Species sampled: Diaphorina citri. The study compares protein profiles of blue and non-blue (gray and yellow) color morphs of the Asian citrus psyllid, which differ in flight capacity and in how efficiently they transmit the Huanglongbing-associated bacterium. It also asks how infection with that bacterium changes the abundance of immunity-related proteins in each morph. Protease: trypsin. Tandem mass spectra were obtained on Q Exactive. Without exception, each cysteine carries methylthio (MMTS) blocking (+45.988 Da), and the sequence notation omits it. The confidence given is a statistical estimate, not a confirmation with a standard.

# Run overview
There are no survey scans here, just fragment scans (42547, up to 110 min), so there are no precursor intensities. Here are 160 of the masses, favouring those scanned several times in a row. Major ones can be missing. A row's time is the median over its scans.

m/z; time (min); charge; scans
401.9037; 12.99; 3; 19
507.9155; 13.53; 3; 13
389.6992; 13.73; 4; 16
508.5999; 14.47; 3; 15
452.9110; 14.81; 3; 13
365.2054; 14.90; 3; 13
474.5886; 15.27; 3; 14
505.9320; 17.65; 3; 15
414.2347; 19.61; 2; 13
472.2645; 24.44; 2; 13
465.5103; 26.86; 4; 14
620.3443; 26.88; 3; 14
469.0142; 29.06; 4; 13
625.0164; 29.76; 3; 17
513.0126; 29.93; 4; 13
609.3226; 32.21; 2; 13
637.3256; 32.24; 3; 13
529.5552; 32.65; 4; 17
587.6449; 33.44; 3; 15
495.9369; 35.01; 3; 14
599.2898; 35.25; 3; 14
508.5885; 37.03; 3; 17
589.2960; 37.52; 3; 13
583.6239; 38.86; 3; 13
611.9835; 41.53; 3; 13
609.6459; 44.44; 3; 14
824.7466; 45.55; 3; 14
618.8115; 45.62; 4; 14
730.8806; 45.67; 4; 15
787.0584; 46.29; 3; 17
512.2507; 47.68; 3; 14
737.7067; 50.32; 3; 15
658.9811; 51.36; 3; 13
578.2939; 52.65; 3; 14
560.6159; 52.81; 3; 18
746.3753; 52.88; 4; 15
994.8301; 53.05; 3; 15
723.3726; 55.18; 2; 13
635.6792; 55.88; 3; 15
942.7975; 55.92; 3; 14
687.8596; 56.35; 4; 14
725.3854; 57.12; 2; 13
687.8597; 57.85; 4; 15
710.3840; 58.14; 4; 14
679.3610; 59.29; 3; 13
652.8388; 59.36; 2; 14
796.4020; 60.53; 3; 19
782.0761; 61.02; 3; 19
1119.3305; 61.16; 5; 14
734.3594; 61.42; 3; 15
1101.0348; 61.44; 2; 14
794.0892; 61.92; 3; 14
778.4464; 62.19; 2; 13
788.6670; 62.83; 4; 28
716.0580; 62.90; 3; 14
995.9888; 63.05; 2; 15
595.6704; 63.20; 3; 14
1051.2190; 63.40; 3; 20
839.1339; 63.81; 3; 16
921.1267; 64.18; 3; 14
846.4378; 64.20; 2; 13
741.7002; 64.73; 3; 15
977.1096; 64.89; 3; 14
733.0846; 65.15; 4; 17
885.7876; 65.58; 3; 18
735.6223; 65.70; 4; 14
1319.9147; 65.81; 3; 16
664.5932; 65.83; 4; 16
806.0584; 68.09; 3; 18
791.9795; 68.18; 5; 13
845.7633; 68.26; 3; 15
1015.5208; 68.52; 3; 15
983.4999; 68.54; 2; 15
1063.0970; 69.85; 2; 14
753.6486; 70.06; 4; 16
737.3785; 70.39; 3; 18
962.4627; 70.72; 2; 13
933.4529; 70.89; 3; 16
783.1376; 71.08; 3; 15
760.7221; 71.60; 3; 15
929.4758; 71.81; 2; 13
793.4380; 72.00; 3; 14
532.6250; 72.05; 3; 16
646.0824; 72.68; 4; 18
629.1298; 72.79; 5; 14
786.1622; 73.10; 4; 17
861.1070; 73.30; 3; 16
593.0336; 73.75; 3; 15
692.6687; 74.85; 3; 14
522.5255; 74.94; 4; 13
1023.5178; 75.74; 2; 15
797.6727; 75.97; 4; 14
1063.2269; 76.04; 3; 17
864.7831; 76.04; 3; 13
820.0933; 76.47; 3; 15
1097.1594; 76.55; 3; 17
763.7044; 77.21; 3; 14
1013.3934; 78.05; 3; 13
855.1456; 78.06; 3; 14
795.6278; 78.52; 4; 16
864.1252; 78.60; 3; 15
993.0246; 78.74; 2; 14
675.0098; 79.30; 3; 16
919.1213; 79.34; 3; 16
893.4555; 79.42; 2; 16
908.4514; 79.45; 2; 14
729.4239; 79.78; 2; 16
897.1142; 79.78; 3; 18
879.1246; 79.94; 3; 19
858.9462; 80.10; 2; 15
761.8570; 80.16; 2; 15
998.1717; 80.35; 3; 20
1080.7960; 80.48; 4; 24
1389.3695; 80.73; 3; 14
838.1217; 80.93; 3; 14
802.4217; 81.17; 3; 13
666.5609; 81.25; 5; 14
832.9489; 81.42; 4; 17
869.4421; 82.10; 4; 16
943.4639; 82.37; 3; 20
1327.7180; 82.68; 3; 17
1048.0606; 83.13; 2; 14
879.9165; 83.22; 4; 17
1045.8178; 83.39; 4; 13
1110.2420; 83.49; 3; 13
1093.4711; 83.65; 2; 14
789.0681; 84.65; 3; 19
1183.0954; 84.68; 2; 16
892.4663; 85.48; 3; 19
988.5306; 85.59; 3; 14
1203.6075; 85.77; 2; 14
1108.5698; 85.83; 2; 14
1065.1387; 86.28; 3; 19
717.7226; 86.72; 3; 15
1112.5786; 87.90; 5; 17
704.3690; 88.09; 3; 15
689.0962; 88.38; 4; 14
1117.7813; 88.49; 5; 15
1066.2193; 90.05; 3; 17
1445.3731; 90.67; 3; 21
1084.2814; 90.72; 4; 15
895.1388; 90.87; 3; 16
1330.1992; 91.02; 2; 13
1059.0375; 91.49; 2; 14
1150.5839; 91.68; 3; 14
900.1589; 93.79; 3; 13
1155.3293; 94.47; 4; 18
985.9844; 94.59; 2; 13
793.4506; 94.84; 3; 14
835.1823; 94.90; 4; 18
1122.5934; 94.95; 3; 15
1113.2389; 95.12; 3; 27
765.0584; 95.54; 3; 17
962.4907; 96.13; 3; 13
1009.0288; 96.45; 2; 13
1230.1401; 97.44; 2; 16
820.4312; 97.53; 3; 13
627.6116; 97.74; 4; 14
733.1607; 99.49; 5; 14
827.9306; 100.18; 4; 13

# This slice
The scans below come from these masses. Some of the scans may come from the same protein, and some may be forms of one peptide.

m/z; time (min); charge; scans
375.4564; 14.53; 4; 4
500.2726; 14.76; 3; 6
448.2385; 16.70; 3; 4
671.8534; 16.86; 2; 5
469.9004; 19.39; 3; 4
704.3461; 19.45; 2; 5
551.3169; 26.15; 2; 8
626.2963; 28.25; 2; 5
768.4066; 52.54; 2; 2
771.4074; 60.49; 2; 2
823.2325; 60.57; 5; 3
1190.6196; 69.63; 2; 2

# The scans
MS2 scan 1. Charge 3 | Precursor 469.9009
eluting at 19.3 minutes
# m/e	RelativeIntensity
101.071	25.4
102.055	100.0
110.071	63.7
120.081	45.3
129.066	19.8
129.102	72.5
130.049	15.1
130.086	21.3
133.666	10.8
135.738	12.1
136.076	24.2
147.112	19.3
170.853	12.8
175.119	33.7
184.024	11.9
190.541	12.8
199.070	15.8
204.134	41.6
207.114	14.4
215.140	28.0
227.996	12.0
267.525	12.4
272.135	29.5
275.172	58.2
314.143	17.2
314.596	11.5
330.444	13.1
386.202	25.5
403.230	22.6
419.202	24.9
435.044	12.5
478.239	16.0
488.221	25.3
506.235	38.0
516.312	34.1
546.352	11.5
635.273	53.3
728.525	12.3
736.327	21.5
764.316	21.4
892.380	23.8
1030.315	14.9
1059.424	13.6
ID: RDFSEEQLQAGK
Confidence in the match: secure
Also possible: none
Peak annotations: 147.112 y1 +K, 204.134 y2 +G, 275.172 y3 +A, 403.230 y4 +Q, 516.312 y5 +L, 272.135 b2 +RD, 419.202 b3 +F, 506.235 b4 +S, 635.273 b5 +E, 764.316 b6 +E, 892.380 b7 +Q, 129.102 y1-H2O, 130.086 y1-NH3, 386.202 y4-NH3, 488.221 b4-H2O, 478.239 a4, 736.327 a6, 129.066 int. AG, 101.071 Q immonium, 102.055 E immonium, 120.081 F immonium

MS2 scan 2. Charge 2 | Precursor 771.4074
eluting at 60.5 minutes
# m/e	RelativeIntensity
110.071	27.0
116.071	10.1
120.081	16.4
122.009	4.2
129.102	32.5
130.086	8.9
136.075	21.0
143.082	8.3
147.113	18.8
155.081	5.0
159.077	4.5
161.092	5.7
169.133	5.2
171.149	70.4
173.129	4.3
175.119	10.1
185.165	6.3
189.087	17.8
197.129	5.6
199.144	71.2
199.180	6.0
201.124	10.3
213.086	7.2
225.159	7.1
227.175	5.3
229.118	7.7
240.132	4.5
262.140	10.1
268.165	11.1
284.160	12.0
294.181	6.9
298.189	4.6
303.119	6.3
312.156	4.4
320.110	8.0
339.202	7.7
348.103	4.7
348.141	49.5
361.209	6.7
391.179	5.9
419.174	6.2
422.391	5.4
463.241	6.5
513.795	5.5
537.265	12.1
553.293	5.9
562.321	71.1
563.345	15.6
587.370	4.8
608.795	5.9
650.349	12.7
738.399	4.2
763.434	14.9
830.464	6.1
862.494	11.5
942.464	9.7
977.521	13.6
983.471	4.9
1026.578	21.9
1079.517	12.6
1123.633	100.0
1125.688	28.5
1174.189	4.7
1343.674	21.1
ID: VVCAPPVQDILVDK
Confidence in the match: secure
Also possible: none
Peak annotations: 147.113 y1 +K, 262.140 y2 +D, 361.209 y3 +V, 587.370 y5 +IL, 830.464 y7 +QD, 1026.578 y9 +PV, 513.795 y9²⁺, 1123.633 y10 +P, 562.321 y10²⁺, 1343.674 y12 +CA, 199.144 b2 +VV, 348.141 b3 +C, 419.174 b4 +A, 129.102 y1-H2O, 130.086 y1-NH3, 171.149 a2, 169.133 int. PV-CO, 197.129 int. PV, 199.180 int. IL-CO, 201.124 int. DI-CO, 227.175 int. IL, 229.118 int. DI, 294.181 int. PPV, 320.110 int. VCA, 537.265 int. PPVQD, 650.349 int. PPVQDI

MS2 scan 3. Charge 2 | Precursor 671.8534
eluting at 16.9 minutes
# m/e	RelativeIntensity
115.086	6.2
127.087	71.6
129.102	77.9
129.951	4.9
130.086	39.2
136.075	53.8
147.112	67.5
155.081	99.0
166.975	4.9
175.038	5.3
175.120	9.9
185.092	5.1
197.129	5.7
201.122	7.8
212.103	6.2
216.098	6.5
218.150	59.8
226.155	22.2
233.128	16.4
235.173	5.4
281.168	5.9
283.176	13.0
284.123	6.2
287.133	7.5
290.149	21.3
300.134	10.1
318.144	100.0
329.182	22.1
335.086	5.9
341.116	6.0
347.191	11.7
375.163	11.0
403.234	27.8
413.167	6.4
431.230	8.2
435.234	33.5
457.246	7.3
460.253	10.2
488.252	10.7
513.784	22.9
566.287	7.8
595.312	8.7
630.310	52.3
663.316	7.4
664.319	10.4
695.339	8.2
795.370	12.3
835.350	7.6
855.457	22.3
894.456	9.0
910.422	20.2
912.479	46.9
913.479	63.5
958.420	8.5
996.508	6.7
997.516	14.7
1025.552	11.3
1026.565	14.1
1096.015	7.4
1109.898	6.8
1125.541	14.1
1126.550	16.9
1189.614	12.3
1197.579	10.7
ID: GPYLGPKPADEAK
Confidence in the match: secure
Also possible: none
Peak annotations: 147.112 y1 +K, 218.150 y2 +A, 347.191 y3 +E, 630.310 y6 +PAD, 855.457 y8 +PK, 912.479 y9 +G, 1025.552 y10 +L, 155.081 b2 +GP, 318.144 b3 +Y, 431.230 b4 +L, 488.252 b5 +G, 996.508 b10, 1125.541 b11 +E, 129.102 y1-H2O, 130.086 y1-NH3, 201.122 y2-NH3, 329.182 y3-H2O, 894.456 y9-H2O, 300.134 b3-H2O, 127.087 a2, 290.149 a3, 403.234 a4, 460.253 a5, 226.155 int. PK, 283.176 int. GPK, 284.123 int. PAD, 413.167 int. PADE, 136.075 Y immonium, 1126.550 b11 13C

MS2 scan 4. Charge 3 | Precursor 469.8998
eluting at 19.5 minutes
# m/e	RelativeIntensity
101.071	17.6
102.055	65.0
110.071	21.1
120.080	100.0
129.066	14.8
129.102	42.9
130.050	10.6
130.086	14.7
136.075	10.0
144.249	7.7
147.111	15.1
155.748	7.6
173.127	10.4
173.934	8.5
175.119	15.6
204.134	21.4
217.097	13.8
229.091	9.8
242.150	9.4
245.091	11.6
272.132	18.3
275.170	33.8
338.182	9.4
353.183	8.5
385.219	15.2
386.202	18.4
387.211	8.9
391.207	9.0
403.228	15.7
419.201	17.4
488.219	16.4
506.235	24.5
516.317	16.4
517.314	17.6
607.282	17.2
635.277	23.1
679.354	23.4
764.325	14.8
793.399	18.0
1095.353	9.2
Same precursor as scan 1 and at about the same time. The peaks in common include that scan's b4, b5, b6, y1, y2, y3, y4 and y5.
ID: RDFSEEQLQAGK
Confidence in the match: secure
Also possible: none
Peak annotations: 147.111 y1 +K, 204.134 y2 +G, 275.170 y3 +A, 403.228 y4 +Q, 516.317 y5 +L, 387.211 y7²⁺ +EQ, 272.132 b2 +RD, 419.201 b3 +F, 506.235 b4 +S, 635.277 b5 +E, 764.325 b6 +E, 129.102 y1-H2O, 130.086 y1-NH3, 385.219 y4-H2O, 386.202 y4-NH3, 488.219 b4-H2O, 391.207 a3, 607.282 a5, 129.066 int. AG, 242.150 int. QL, 101.071 Q immonium, 102.055 E immonium, 120.080 F immonium

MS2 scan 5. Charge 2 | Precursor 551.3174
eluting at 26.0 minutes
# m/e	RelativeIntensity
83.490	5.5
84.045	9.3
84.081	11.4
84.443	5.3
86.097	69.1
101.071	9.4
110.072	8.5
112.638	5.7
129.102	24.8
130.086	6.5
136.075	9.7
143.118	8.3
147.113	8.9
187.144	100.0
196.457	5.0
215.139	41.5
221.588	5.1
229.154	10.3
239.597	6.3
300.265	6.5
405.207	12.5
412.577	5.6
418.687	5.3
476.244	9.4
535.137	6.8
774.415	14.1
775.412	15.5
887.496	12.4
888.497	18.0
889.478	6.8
ID: TIIGLQAGSNK
Confidence in the match: secure
Also possible: none
Peak annotations: 147.113 y1 +K, 405.207 y4 +GSN, 476.244 y5 +A, 774.415 y8 +GLQ, 887.496 y9 +I, 215.139 b2 +TI, 129.102 y1-H2O, 130.086 y1-NH3, 187.144 a2, 84.045 Q-NH3 immonium, 84.081 K-NH3 immonium, 86.097 L/I immonium, 101.071 Q immonium

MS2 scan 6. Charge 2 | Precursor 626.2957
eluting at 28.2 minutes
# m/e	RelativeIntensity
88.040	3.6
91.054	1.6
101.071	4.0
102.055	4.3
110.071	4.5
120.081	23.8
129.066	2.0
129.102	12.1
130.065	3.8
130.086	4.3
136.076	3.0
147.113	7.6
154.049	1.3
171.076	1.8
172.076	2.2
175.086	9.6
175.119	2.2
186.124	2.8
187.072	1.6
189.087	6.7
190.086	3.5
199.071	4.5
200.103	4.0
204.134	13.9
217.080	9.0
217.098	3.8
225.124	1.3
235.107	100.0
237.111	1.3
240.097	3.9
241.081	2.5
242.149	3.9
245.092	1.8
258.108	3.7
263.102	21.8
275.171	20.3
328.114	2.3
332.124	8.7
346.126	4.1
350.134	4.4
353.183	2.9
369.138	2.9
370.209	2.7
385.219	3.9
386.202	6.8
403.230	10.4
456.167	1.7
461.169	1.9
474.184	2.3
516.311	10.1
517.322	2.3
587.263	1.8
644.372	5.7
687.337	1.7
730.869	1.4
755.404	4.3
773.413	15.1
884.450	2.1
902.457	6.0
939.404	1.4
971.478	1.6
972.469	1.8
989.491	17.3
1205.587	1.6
Against scan 4, the neutral mass is about 156.10 Da lighter. The peaks in common include scan 4's y1, y2, y3, y4 and y5. Shifted by that mass: scan 4's b3 to 263.102 (b2 here), b4 to 350.134 (b3 here).
ID: DFSEEQLQAGK
Confidence in the match: secure
Also possible: none
Peak annotations: 147.113 y1 +K, 204.134 y2 +G, 275.171 y3 +A, 403.230 y4 +Q, 516.311 y5 +L, 644.372 y6 +Q, 773.413 y7 +E, 902.457 y8 +E, 989.491 y9 +S, 263.102 b2 +DF, 350.134 b3 +S, 129.102 y1-H2O, 130.086 y1-NH3, 186.124 y2-H2O, 385.219 y4-H2O, 386.202 y4-NH3, 755.404 y7-H2O, 884.450 y8-H2O, 971.478 y9-H2O, 972.469 y9-NH3, 245.092 b2-H2O, 332.124 b3-H2O, 461.169 b4-H2O, 88.040 a1, 235.107 a2, 129.066 int. AG, 189.087 int. SE-CO, 199.071 int. SE-H2O, 200.103 int. QA, 217.080 int. SE, 240.097 int. EQ-H2O, 242.149 int. QL, 258.108 int. EQ, 328.114 int. SEE-H2O, 346.126 int. SEE, 370.209 int. QLQ, 474.184 int. SEEQ, 101.071 Q immonium, 102.055 E immonium, 120.081 F immonium

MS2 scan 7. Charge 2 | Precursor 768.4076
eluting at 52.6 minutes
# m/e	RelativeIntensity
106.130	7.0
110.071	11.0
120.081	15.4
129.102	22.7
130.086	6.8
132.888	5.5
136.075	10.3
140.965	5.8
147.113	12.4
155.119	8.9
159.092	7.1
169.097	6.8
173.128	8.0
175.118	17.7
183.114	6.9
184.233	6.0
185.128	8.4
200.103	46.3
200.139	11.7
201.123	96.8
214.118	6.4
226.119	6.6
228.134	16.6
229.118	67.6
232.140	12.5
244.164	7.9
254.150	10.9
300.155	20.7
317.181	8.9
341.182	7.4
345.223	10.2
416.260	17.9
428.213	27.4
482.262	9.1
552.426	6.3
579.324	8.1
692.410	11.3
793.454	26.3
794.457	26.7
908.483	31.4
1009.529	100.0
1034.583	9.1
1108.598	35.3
ID: DIAQVTN(+0.98)TIYALGR
Confidence in the match: secure
Also possible: none
Peak annotations: 175.118 y1 +R, 232.140 y2 +G, 345.223 y3 +L, 416.260 y4 +A, 579.324 y5 +Y, 692.410 y6 +I, 793.454 y7 +T, 908.483 y8 +N(+0.98), 1009.529 y9 +T, 1108.598 y10 +V, 229.118 b2 +DI, 300.155 b3 +A, 428.213 b4 +Q, 201.123 a2, 185.128 int. IA, 200.103 int. AQ, 200.139 int. QV-CO, 228.134 int. QV, 136.075 Y immonium, 794.457 y7 13C

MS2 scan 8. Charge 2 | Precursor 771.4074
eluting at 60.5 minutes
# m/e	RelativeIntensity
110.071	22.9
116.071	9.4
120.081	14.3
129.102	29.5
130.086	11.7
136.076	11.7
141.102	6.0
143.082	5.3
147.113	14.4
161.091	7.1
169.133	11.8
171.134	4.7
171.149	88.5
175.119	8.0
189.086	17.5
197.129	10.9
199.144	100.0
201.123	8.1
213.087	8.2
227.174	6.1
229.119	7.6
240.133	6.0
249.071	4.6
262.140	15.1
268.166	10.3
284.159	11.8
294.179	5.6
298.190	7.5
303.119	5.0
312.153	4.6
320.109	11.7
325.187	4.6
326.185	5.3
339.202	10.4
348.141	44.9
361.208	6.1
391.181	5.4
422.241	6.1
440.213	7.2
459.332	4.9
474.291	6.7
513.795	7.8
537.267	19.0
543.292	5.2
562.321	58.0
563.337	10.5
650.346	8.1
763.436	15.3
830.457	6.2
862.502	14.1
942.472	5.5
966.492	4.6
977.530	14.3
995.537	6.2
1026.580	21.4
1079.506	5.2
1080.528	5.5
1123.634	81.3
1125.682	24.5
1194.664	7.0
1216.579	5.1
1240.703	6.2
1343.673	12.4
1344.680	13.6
The same precursor as scan 2 and at about the same time. Recurring here: scan 2's y2, y3, y7, y9, y9²⁺, y10, y10²⁺ and y12.
ID: VVCAPPVQDILVDK
Confidence in the match: secure
Also possible: none
Peak annotations: 147.113 y1 +K, 262.140 y2 +D, 361.208 y3 +V, 474.291 y4 +L, 830.457 y7 +QDI, 1026.580 y9 +PV, 513.795 y9²⁺, 1123.634 y10 +P, 562.321 y10²⁺, 1194.664 y11 +A, 1343.673 y12 +C, 199.144 b2 +VV, 348.141 b3 +C, 129.102 y1-H2O, 130.086 y1-NH3, 171.149 a2, 169.133 int. PV-CO, 197.129 int. PV, 201.123 int. DI-CO, 227.174 int. IL, 229.119 int. DI, 249.071 int. VC, 294.179 int. PPV, 320.109 int. VCA, 325.187 int. PVQ, 422.241 int. PPVQ, 440.213 int. PVQD, 537.267 int. PPVQD, 650.346 int. PPVQDI, 1344.680 y12 13C

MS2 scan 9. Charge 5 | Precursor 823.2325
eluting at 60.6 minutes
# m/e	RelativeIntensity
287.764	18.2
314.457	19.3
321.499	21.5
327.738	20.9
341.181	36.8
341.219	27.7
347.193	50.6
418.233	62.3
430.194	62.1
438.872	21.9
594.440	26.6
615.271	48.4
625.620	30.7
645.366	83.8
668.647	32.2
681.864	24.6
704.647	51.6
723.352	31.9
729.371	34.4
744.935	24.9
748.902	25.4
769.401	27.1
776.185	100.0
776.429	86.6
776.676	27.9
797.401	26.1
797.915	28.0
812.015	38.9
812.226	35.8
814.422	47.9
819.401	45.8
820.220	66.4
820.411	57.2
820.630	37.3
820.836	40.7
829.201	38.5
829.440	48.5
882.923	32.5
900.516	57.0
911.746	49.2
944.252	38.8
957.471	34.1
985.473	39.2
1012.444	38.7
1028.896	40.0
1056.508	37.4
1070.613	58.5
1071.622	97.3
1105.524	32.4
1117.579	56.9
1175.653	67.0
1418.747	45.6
ID: unassigned

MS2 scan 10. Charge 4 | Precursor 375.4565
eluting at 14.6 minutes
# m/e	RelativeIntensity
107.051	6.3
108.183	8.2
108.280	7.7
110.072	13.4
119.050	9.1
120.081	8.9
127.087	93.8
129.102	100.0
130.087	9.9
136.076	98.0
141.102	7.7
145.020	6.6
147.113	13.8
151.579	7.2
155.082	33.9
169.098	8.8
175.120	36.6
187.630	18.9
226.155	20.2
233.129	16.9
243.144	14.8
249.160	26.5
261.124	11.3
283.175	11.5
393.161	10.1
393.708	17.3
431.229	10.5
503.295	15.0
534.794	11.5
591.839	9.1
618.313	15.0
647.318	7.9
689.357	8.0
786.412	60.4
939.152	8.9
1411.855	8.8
Against scan 3, this peptide measures about 156.10 Da heavier. Shared peaks include that scan's b2 and b4. Moved by the same mass: scan 3's y3 to 503.295 (y4 here), y6 to 786.412 (y7 here).
ID: GPYLGPKPADEAKR
Confidence in the match: secure
Also possible: none
Peak annotations: 175.120 y1 +R, 187.630 y3²⁺ +AK, 503.295 y4 +E, 689.357 y6 +AD, 786.412 y7 +P, 393.708 y7²⁺, 534.794 y10²⁺ +GPK, 155.082 b2 +GP, 431.229 b4 +YL, 243.144 y4-H2O²⁺, 127.087 a2, 141.102 int. PA-CO, 169.098 int. PA, 226.155 int. PK, 233.129 int. PY-CO, 261.124 int. PY, 283.175 int. GPK, 136.076 Y immonium

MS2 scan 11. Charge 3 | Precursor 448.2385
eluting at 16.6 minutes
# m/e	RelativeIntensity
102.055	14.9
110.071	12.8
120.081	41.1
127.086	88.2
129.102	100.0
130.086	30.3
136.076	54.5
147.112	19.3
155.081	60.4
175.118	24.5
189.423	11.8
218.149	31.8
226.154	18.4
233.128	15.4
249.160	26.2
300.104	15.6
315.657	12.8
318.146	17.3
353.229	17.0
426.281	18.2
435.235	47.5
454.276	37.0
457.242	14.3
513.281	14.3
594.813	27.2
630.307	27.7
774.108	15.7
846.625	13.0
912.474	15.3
Same neutral mass as scan 3, in a different charge state and at about the same time. Shared peaks include scan 3's b2, b3, y1, y2, y6 and y9.
ID: GPYLGPKPADEAK
Confidence in the match: secure
Also possible: none
Peak annotations: 147.112 y1 +K, 218.149 y2 +A, 630.307 y6, 315.657 y6²⁺, 912.474 y9 +GPK, 513.281 y10²⁺ +L, 594.813 y11²⁺ +Y, 155.081 b2 +GP, 318.146 b3 +Y, 129.102 y1-H2O, 130.086 y1-NH3, 127.086 a2, 226.154 int. PK, 102.055 E immonium, 136.076 Y immonium

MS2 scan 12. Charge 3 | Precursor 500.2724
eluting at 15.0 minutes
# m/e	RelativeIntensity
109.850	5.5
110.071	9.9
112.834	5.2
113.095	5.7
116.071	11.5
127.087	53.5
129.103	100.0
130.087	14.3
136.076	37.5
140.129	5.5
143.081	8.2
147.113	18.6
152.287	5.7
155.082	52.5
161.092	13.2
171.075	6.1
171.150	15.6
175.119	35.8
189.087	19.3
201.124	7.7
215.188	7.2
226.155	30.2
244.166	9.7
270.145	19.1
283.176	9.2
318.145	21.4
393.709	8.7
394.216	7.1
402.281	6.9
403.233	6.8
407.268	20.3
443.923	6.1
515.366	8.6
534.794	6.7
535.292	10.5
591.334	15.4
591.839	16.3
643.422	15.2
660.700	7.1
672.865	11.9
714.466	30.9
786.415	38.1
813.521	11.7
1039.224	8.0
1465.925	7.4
The same neutral mass as scan 10, in a different charge state and at about the same time. Recurring here: that scan's b2, y1, y7, y7²⁺ and y10²⁺.
ID: GPYLGPKPADEAKR
Confidence in the match: probable
Also possible: none
Peak annotations: 175.119 y1 +R, 786.415 y7, 393.709 y7²⁺, 534.794 y10²⁺ +GPK, 591.334 y11²⁺ +L, 672.865 y12²⁺ +Y, 155.082 b2 +GP, 318.145 b3 +Y, 127.087 a2, 283.176 int. GPK, 136.076 Y immonium, 591.839 y11²⁺ 13C

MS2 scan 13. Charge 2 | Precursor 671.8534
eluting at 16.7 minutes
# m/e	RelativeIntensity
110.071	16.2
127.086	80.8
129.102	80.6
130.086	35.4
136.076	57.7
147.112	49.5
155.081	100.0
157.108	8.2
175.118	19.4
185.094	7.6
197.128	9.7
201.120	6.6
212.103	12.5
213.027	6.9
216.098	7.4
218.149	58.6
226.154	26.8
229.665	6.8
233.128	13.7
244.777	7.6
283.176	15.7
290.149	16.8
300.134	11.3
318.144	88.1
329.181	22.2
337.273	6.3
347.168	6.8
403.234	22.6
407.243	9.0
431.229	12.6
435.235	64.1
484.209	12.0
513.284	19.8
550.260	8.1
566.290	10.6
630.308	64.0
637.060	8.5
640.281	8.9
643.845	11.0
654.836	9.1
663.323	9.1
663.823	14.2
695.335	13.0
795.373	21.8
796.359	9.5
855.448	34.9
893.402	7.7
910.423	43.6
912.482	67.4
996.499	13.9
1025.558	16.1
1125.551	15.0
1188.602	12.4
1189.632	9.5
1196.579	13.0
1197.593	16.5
Same precursor as scan 3 and at about the same time. The peaks in common include that scan's b10, b11, y1, y2, y6, y8, y9 and y10.
ID: GPYLGPKPADEAK
Confidence in the match: secure
Also possible: none
Peak annotations: 147.112 y1 +K, 218.149 y2 +A, 630.308 y6, 855.448 y8 +PK, 912.482 y9 +G, 1025.558 y10 +L, 513.284 y10²⁺, 155.081 b2 +GP, 318.144 b3 +Y, 431.229 b4 +L, 996.499 b10, 1125.551 b11 +E, 1196.579 b12 +A, 129.102 y1-H2O, 130.086 y1-NH3, 201.120 y2-NH3, 329.181 y3-H2O, 300.134 b3-H2O, 127.086 a2, 290.149 a3, 403.234 a4, 226.154 int. PK, 283.176 int. GPK, 136.076 Y immonium, 1197.593 b12 13C

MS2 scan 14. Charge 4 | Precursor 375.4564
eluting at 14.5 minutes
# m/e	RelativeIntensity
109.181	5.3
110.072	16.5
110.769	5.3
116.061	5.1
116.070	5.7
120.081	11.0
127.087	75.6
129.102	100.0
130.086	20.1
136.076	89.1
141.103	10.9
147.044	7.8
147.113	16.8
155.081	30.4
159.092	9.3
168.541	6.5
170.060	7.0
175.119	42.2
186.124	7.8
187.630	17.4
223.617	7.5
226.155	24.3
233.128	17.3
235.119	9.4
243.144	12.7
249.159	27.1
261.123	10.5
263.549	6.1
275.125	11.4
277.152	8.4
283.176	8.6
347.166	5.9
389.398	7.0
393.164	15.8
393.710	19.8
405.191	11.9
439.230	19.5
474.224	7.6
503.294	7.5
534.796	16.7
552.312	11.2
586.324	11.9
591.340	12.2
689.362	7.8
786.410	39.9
Same precursor as scan 10 and at about the same time. The peaks in common include that scan's b2, y1, y3²⁺, y4, y6, y7, y7²⁺ and y10²⁺.
ID: GPYLGPKPADEAKR
Confidence in the match: secure
Also possible: none
Peak annotations: 175.119 y1 +R, 187.630 y3²⁺ +AK, 503.294 y4 +E, 689.362 y6 +AD, 786.410 y7 +P, 393.710 y7²⁺, 534.796 y10²⁺ +GPK, 591.340 y11²⁺ +L, 155.081 b2 +GP, 243.144 y4-H2O²⁺, 127.087 a2, 226.155 int. PK, 233.128 int. PY-CO, 261.123 int. PY, 283.176 int. GPK, 136.076 Y immonium

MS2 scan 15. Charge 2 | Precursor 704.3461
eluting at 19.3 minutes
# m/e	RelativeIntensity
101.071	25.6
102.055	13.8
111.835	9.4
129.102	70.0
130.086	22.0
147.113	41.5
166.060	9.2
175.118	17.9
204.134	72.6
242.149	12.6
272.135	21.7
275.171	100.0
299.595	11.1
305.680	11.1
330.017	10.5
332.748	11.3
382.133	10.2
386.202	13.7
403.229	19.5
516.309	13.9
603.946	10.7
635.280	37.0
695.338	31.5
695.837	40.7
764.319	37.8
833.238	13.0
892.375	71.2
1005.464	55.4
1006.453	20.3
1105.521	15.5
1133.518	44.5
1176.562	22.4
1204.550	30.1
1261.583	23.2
Same neutral mass as scan 4, at another charge and at about the same time. Recurring here: that scan's b2, b5, b6, y1, y2, y3, y4 and y5.
ID: RDFSEEQLQAGK
Confidence in the match: secure
Also possible: none
Peak annotations: 147.113 y1 +K, 204.134 y2 +G, 275.171 y3 +A, 403.229 y4 +Q, 516.309 y5 +L, 272.135 b2 +RD, 635.280 b5 +FSE, 764.319 b6 +E, 892.375 b7 +Q, 1005.464 b8 +L, 1133.518 b9 +Q, 1204.550 b10 +A, 1261.583 b11 +G, 129.102 y1-H2O, 130.086 y1-NH3, 386.202 y4-NH3, 1105.521 a9, 1176.562 a10, 695.338 precursor-H2O²⁺, 695.837 precursor-NH3²⁺, 242.149 int. QL, 101.071 Q immonium, 102.055 E immonium

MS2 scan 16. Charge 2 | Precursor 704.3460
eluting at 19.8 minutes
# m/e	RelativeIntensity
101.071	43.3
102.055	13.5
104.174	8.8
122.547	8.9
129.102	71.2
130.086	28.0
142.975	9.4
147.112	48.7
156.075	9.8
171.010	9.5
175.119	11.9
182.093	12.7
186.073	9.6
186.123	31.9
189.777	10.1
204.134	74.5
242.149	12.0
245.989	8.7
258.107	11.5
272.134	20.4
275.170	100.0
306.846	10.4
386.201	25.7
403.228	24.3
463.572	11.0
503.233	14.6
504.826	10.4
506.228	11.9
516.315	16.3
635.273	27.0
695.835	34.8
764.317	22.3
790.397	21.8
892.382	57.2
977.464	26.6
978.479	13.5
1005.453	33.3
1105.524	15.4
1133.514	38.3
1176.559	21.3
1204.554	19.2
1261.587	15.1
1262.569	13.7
The same neutral mass as scan 4, at another charge and at about the same time. Shared peaks include scan 4's b2, b5, b6, y1, y2, y3, y4 and y5.
ID: RDFSEEQLQAGK
Confidence in the match: secure
Also possible: none
Peak annotations: 147.112 y1 +K, 204.134 y2 +G, 275.170 y3 +A, 403.228 y4 +Q, 516.315 y5 +L, 272.134 b2 +RD, 635.273 b5 +FSE, 764.317 b6 +E, 892.382 b7 +Q, 1005.453 b8 +L, 503.233 b8²⁺, 1133.514 b9 +Q, 1204.554 b10 +A, 1261.587 b11 +G, 129.102 y1-H2O, 130.086 y1-NH3, 186.123 y2-H2O, 386.201 y4-NH3, 977.464 a8, 1105.524 a9, 1176.559 a10, 695.835 precursor-NH3²⁺, 242.149 int. QL, 258.107 int. EQ, 101.071 Q immonium, 102.055 E immonium

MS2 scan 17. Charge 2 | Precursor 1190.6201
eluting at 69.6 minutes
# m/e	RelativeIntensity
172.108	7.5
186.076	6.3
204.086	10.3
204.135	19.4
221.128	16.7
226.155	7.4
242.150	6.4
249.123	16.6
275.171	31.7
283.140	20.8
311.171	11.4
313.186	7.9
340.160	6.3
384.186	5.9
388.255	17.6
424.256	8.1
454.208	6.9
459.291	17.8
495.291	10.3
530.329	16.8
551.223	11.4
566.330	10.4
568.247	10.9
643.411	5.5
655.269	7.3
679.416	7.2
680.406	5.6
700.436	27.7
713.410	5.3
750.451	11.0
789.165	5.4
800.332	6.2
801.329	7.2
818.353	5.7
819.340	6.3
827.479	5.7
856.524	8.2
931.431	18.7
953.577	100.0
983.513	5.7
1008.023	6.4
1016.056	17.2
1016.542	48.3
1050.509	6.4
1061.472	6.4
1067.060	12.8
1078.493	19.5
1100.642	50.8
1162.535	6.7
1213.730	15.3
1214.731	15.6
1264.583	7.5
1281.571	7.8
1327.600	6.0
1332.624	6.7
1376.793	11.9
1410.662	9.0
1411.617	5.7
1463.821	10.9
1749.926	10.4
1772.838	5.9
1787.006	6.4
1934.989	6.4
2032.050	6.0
ID: not identified

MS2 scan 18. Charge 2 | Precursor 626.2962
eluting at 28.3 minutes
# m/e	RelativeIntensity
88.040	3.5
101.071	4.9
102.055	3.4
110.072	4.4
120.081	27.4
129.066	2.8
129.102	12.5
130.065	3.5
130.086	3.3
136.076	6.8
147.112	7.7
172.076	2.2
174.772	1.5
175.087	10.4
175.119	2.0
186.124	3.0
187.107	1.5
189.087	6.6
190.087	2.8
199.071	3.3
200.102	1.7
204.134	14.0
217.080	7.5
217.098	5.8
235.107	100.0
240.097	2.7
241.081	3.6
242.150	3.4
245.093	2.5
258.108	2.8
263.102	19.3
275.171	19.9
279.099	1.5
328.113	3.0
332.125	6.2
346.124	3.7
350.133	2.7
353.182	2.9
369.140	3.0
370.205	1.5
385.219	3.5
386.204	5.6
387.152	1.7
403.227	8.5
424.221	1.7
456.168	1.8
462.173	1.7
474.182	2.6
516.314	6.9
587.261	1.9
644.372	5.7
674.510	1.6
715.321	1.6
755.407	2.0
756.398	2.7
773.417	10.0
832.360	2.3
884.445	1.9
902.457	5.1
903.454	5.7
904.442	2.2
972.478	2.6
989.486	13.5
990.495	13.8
Same precursor as scan 6 and at about the same time. Recurring here: scan 6's y2, y3, y4, y5, y6, y7, y8 and y9.
ID: DFSEEQLQAGK
Confidence in the match: secure
Also possible: none
Peak annotations: 147.112 y1 +K, 204.134 y2 +G, 275.171 y3 +A, 403.227 y4 +Q, 516.314 y5 +L, 644.372 y6 +Q, 773.417 y7 +E, 902.457 y8 +E, 989.486 y9 +S, 263.102 b2 +DF, 350.133 b3 +S, 129.102 y1-H2O, 130.086 y1-NH3, 186.124 y2-H2O, 187.107 y2-NH3, 385.219 y4-H2O, 386.204 y4-NH3, 755.407 y7-H2O, 884.445 y8-H2O, 245.093 b2-H2O, 332.125 b3-H2O, 88.040 a1, 235.107 a2, 129.066 int. AG, 189.087 int. SE-CO, 199.071 int. SE-H2O, 200.102 int. QA, 217.080 int. SE, 240.097 int. EQ-H2O, 242.150 int. QL, 258.108 int. EQ, 328.113 int. SEE-H2O, 346.124 int. SEE, 369.140 int. EEQ-H2O, 370.205 int. QLQ, 387.152 int. EEQ, 474.182 int. SEEQ, 101.071 Q immonium, 102.055 E immonium, 120.081 F immonium, 903.454 y8 13C, 990.495 y9 13C

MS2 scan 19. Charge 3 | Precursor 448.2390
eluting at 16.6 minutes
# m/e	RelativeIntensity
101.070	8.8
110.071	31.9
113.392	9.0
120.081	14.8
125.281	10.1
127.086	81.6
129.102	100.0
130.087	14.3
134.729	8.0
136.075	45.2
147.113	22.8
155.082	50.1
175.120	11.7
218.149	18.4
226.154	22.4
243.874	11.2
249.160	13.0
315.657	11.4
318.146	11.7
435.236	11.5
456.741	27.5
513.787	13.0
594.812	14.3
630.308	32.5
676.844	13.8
The same precursor as scan 11 and at about the same time. Shared peaks include that scan's b2, b3, y1, y2, y6, y6²⁺ and y11²⁺.
ID: GPYLGPKPADEAK
Confidence in the match: secure
Also possible: none
Peak annotations: 147.113 y1 +K, 218.149 y2 +A, 630.308 y6, 315.657 y6²⁺, 456.741 y9²⁺ +GPK, 594.812 y11²⁺ +YL, 155.082 b2 +GP, 318.146 b3 +Y, 129.102 y1-H2O, 130.087 y1-NH3, 127.086 a2, 226.154 int. PK, 136.075 Y immonium

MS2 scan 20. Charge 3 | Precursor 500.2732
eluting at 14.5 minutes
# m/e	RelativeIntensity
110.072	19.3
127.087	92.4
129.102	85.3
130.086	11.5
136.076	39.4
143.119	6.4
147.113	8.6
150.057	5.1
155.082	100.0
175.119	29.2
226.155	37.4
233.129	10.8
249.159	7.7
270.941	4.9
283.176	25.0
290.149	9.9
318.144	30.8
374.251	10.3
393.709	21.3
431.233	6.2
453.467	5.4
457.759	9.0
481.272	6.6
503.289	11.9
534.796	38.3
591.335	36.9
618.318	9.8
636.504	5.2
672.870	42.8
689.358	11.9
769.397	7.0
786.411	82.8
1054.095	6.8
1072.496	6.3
The same neutral mass as scan 10, at another charge and at about the same time. The peaks in common include scan 10's b2, b4, y1, y4, y6, y7, y7²⁺ and y10²⁺.
ID: GPYLGPKPADEAKR
Confidence in the match: secure
Also possible: none
Peak annotations: 175.119 y1 +R, 374.251 y3 +AK, 503.289 y4 +E, 618.318 y5 +D, 689.358 y6 +A, 786.411 y7 +P, 393.709 y7²⁺, 457.759 y8²⁺ +K, 534.796 y10²⁺ +GP, 591.335 y11²⁺ +L, 672.870 y12²⁺ +Y, 155.082 b2 +GP, 318.144 b3 +Y, 431.233 b4 +L, 127.087 a2, 290.149 a3, 226.155 int. PK, 283.176 int. GPK, 136.076 Y immonium

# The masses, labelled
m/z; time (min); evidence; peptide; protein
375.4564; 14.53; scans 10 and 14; GPYLGPKPADEAKR; Transgelin (A0A1S3DH29)
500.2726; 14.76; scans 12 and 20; GPYLGPKPADEAKR; Transgelin (A0A1S3DH29)
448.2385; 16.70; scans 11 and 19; GPYLGPKPADEAK; Transgelin (A0A1S3DH29)
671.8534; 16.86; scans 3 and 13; GPYLGPKPADEAK; Transgelin (A0A1S3DH29)
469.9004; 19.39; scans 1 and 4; RDFSEEQLQAGK; Transgelin (A0A1S3DH29)
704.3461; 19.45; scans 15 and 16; RDFSEEQLQAGK; Transgelin (A0A1S3DH29)
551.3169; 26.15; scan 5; TIIGLQAGSNK; Transgelin (A0A1S3DH29)
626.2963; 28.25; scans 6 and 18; DFSEEQLQAGK; Transgelin (A0A1S3DH29)
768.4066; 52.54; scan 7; DIAQVTN(+0.98)TIYALGR; Transgelin (A0A1S3DH29)
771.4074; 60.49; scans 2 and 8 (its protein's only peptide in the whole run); VVCAPPVQDILVDK; CLIP domain-containing serine protease 2-like (A0A3Q0JAS5) (rests on one peptide)
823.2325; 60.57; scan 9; unknown; -
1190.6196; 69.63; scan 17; unknown; -

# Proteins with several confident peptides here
- Scans 1, 3, 4, 5, 6, 7, 10, 11, 12, 13, 14, 15, 16, 18, 19 and 20: 6 peptides of Transgelin (LOC103518515, A0A1S3DH29). These scans cover residues 107-120 and 130-165 of its 184 residues.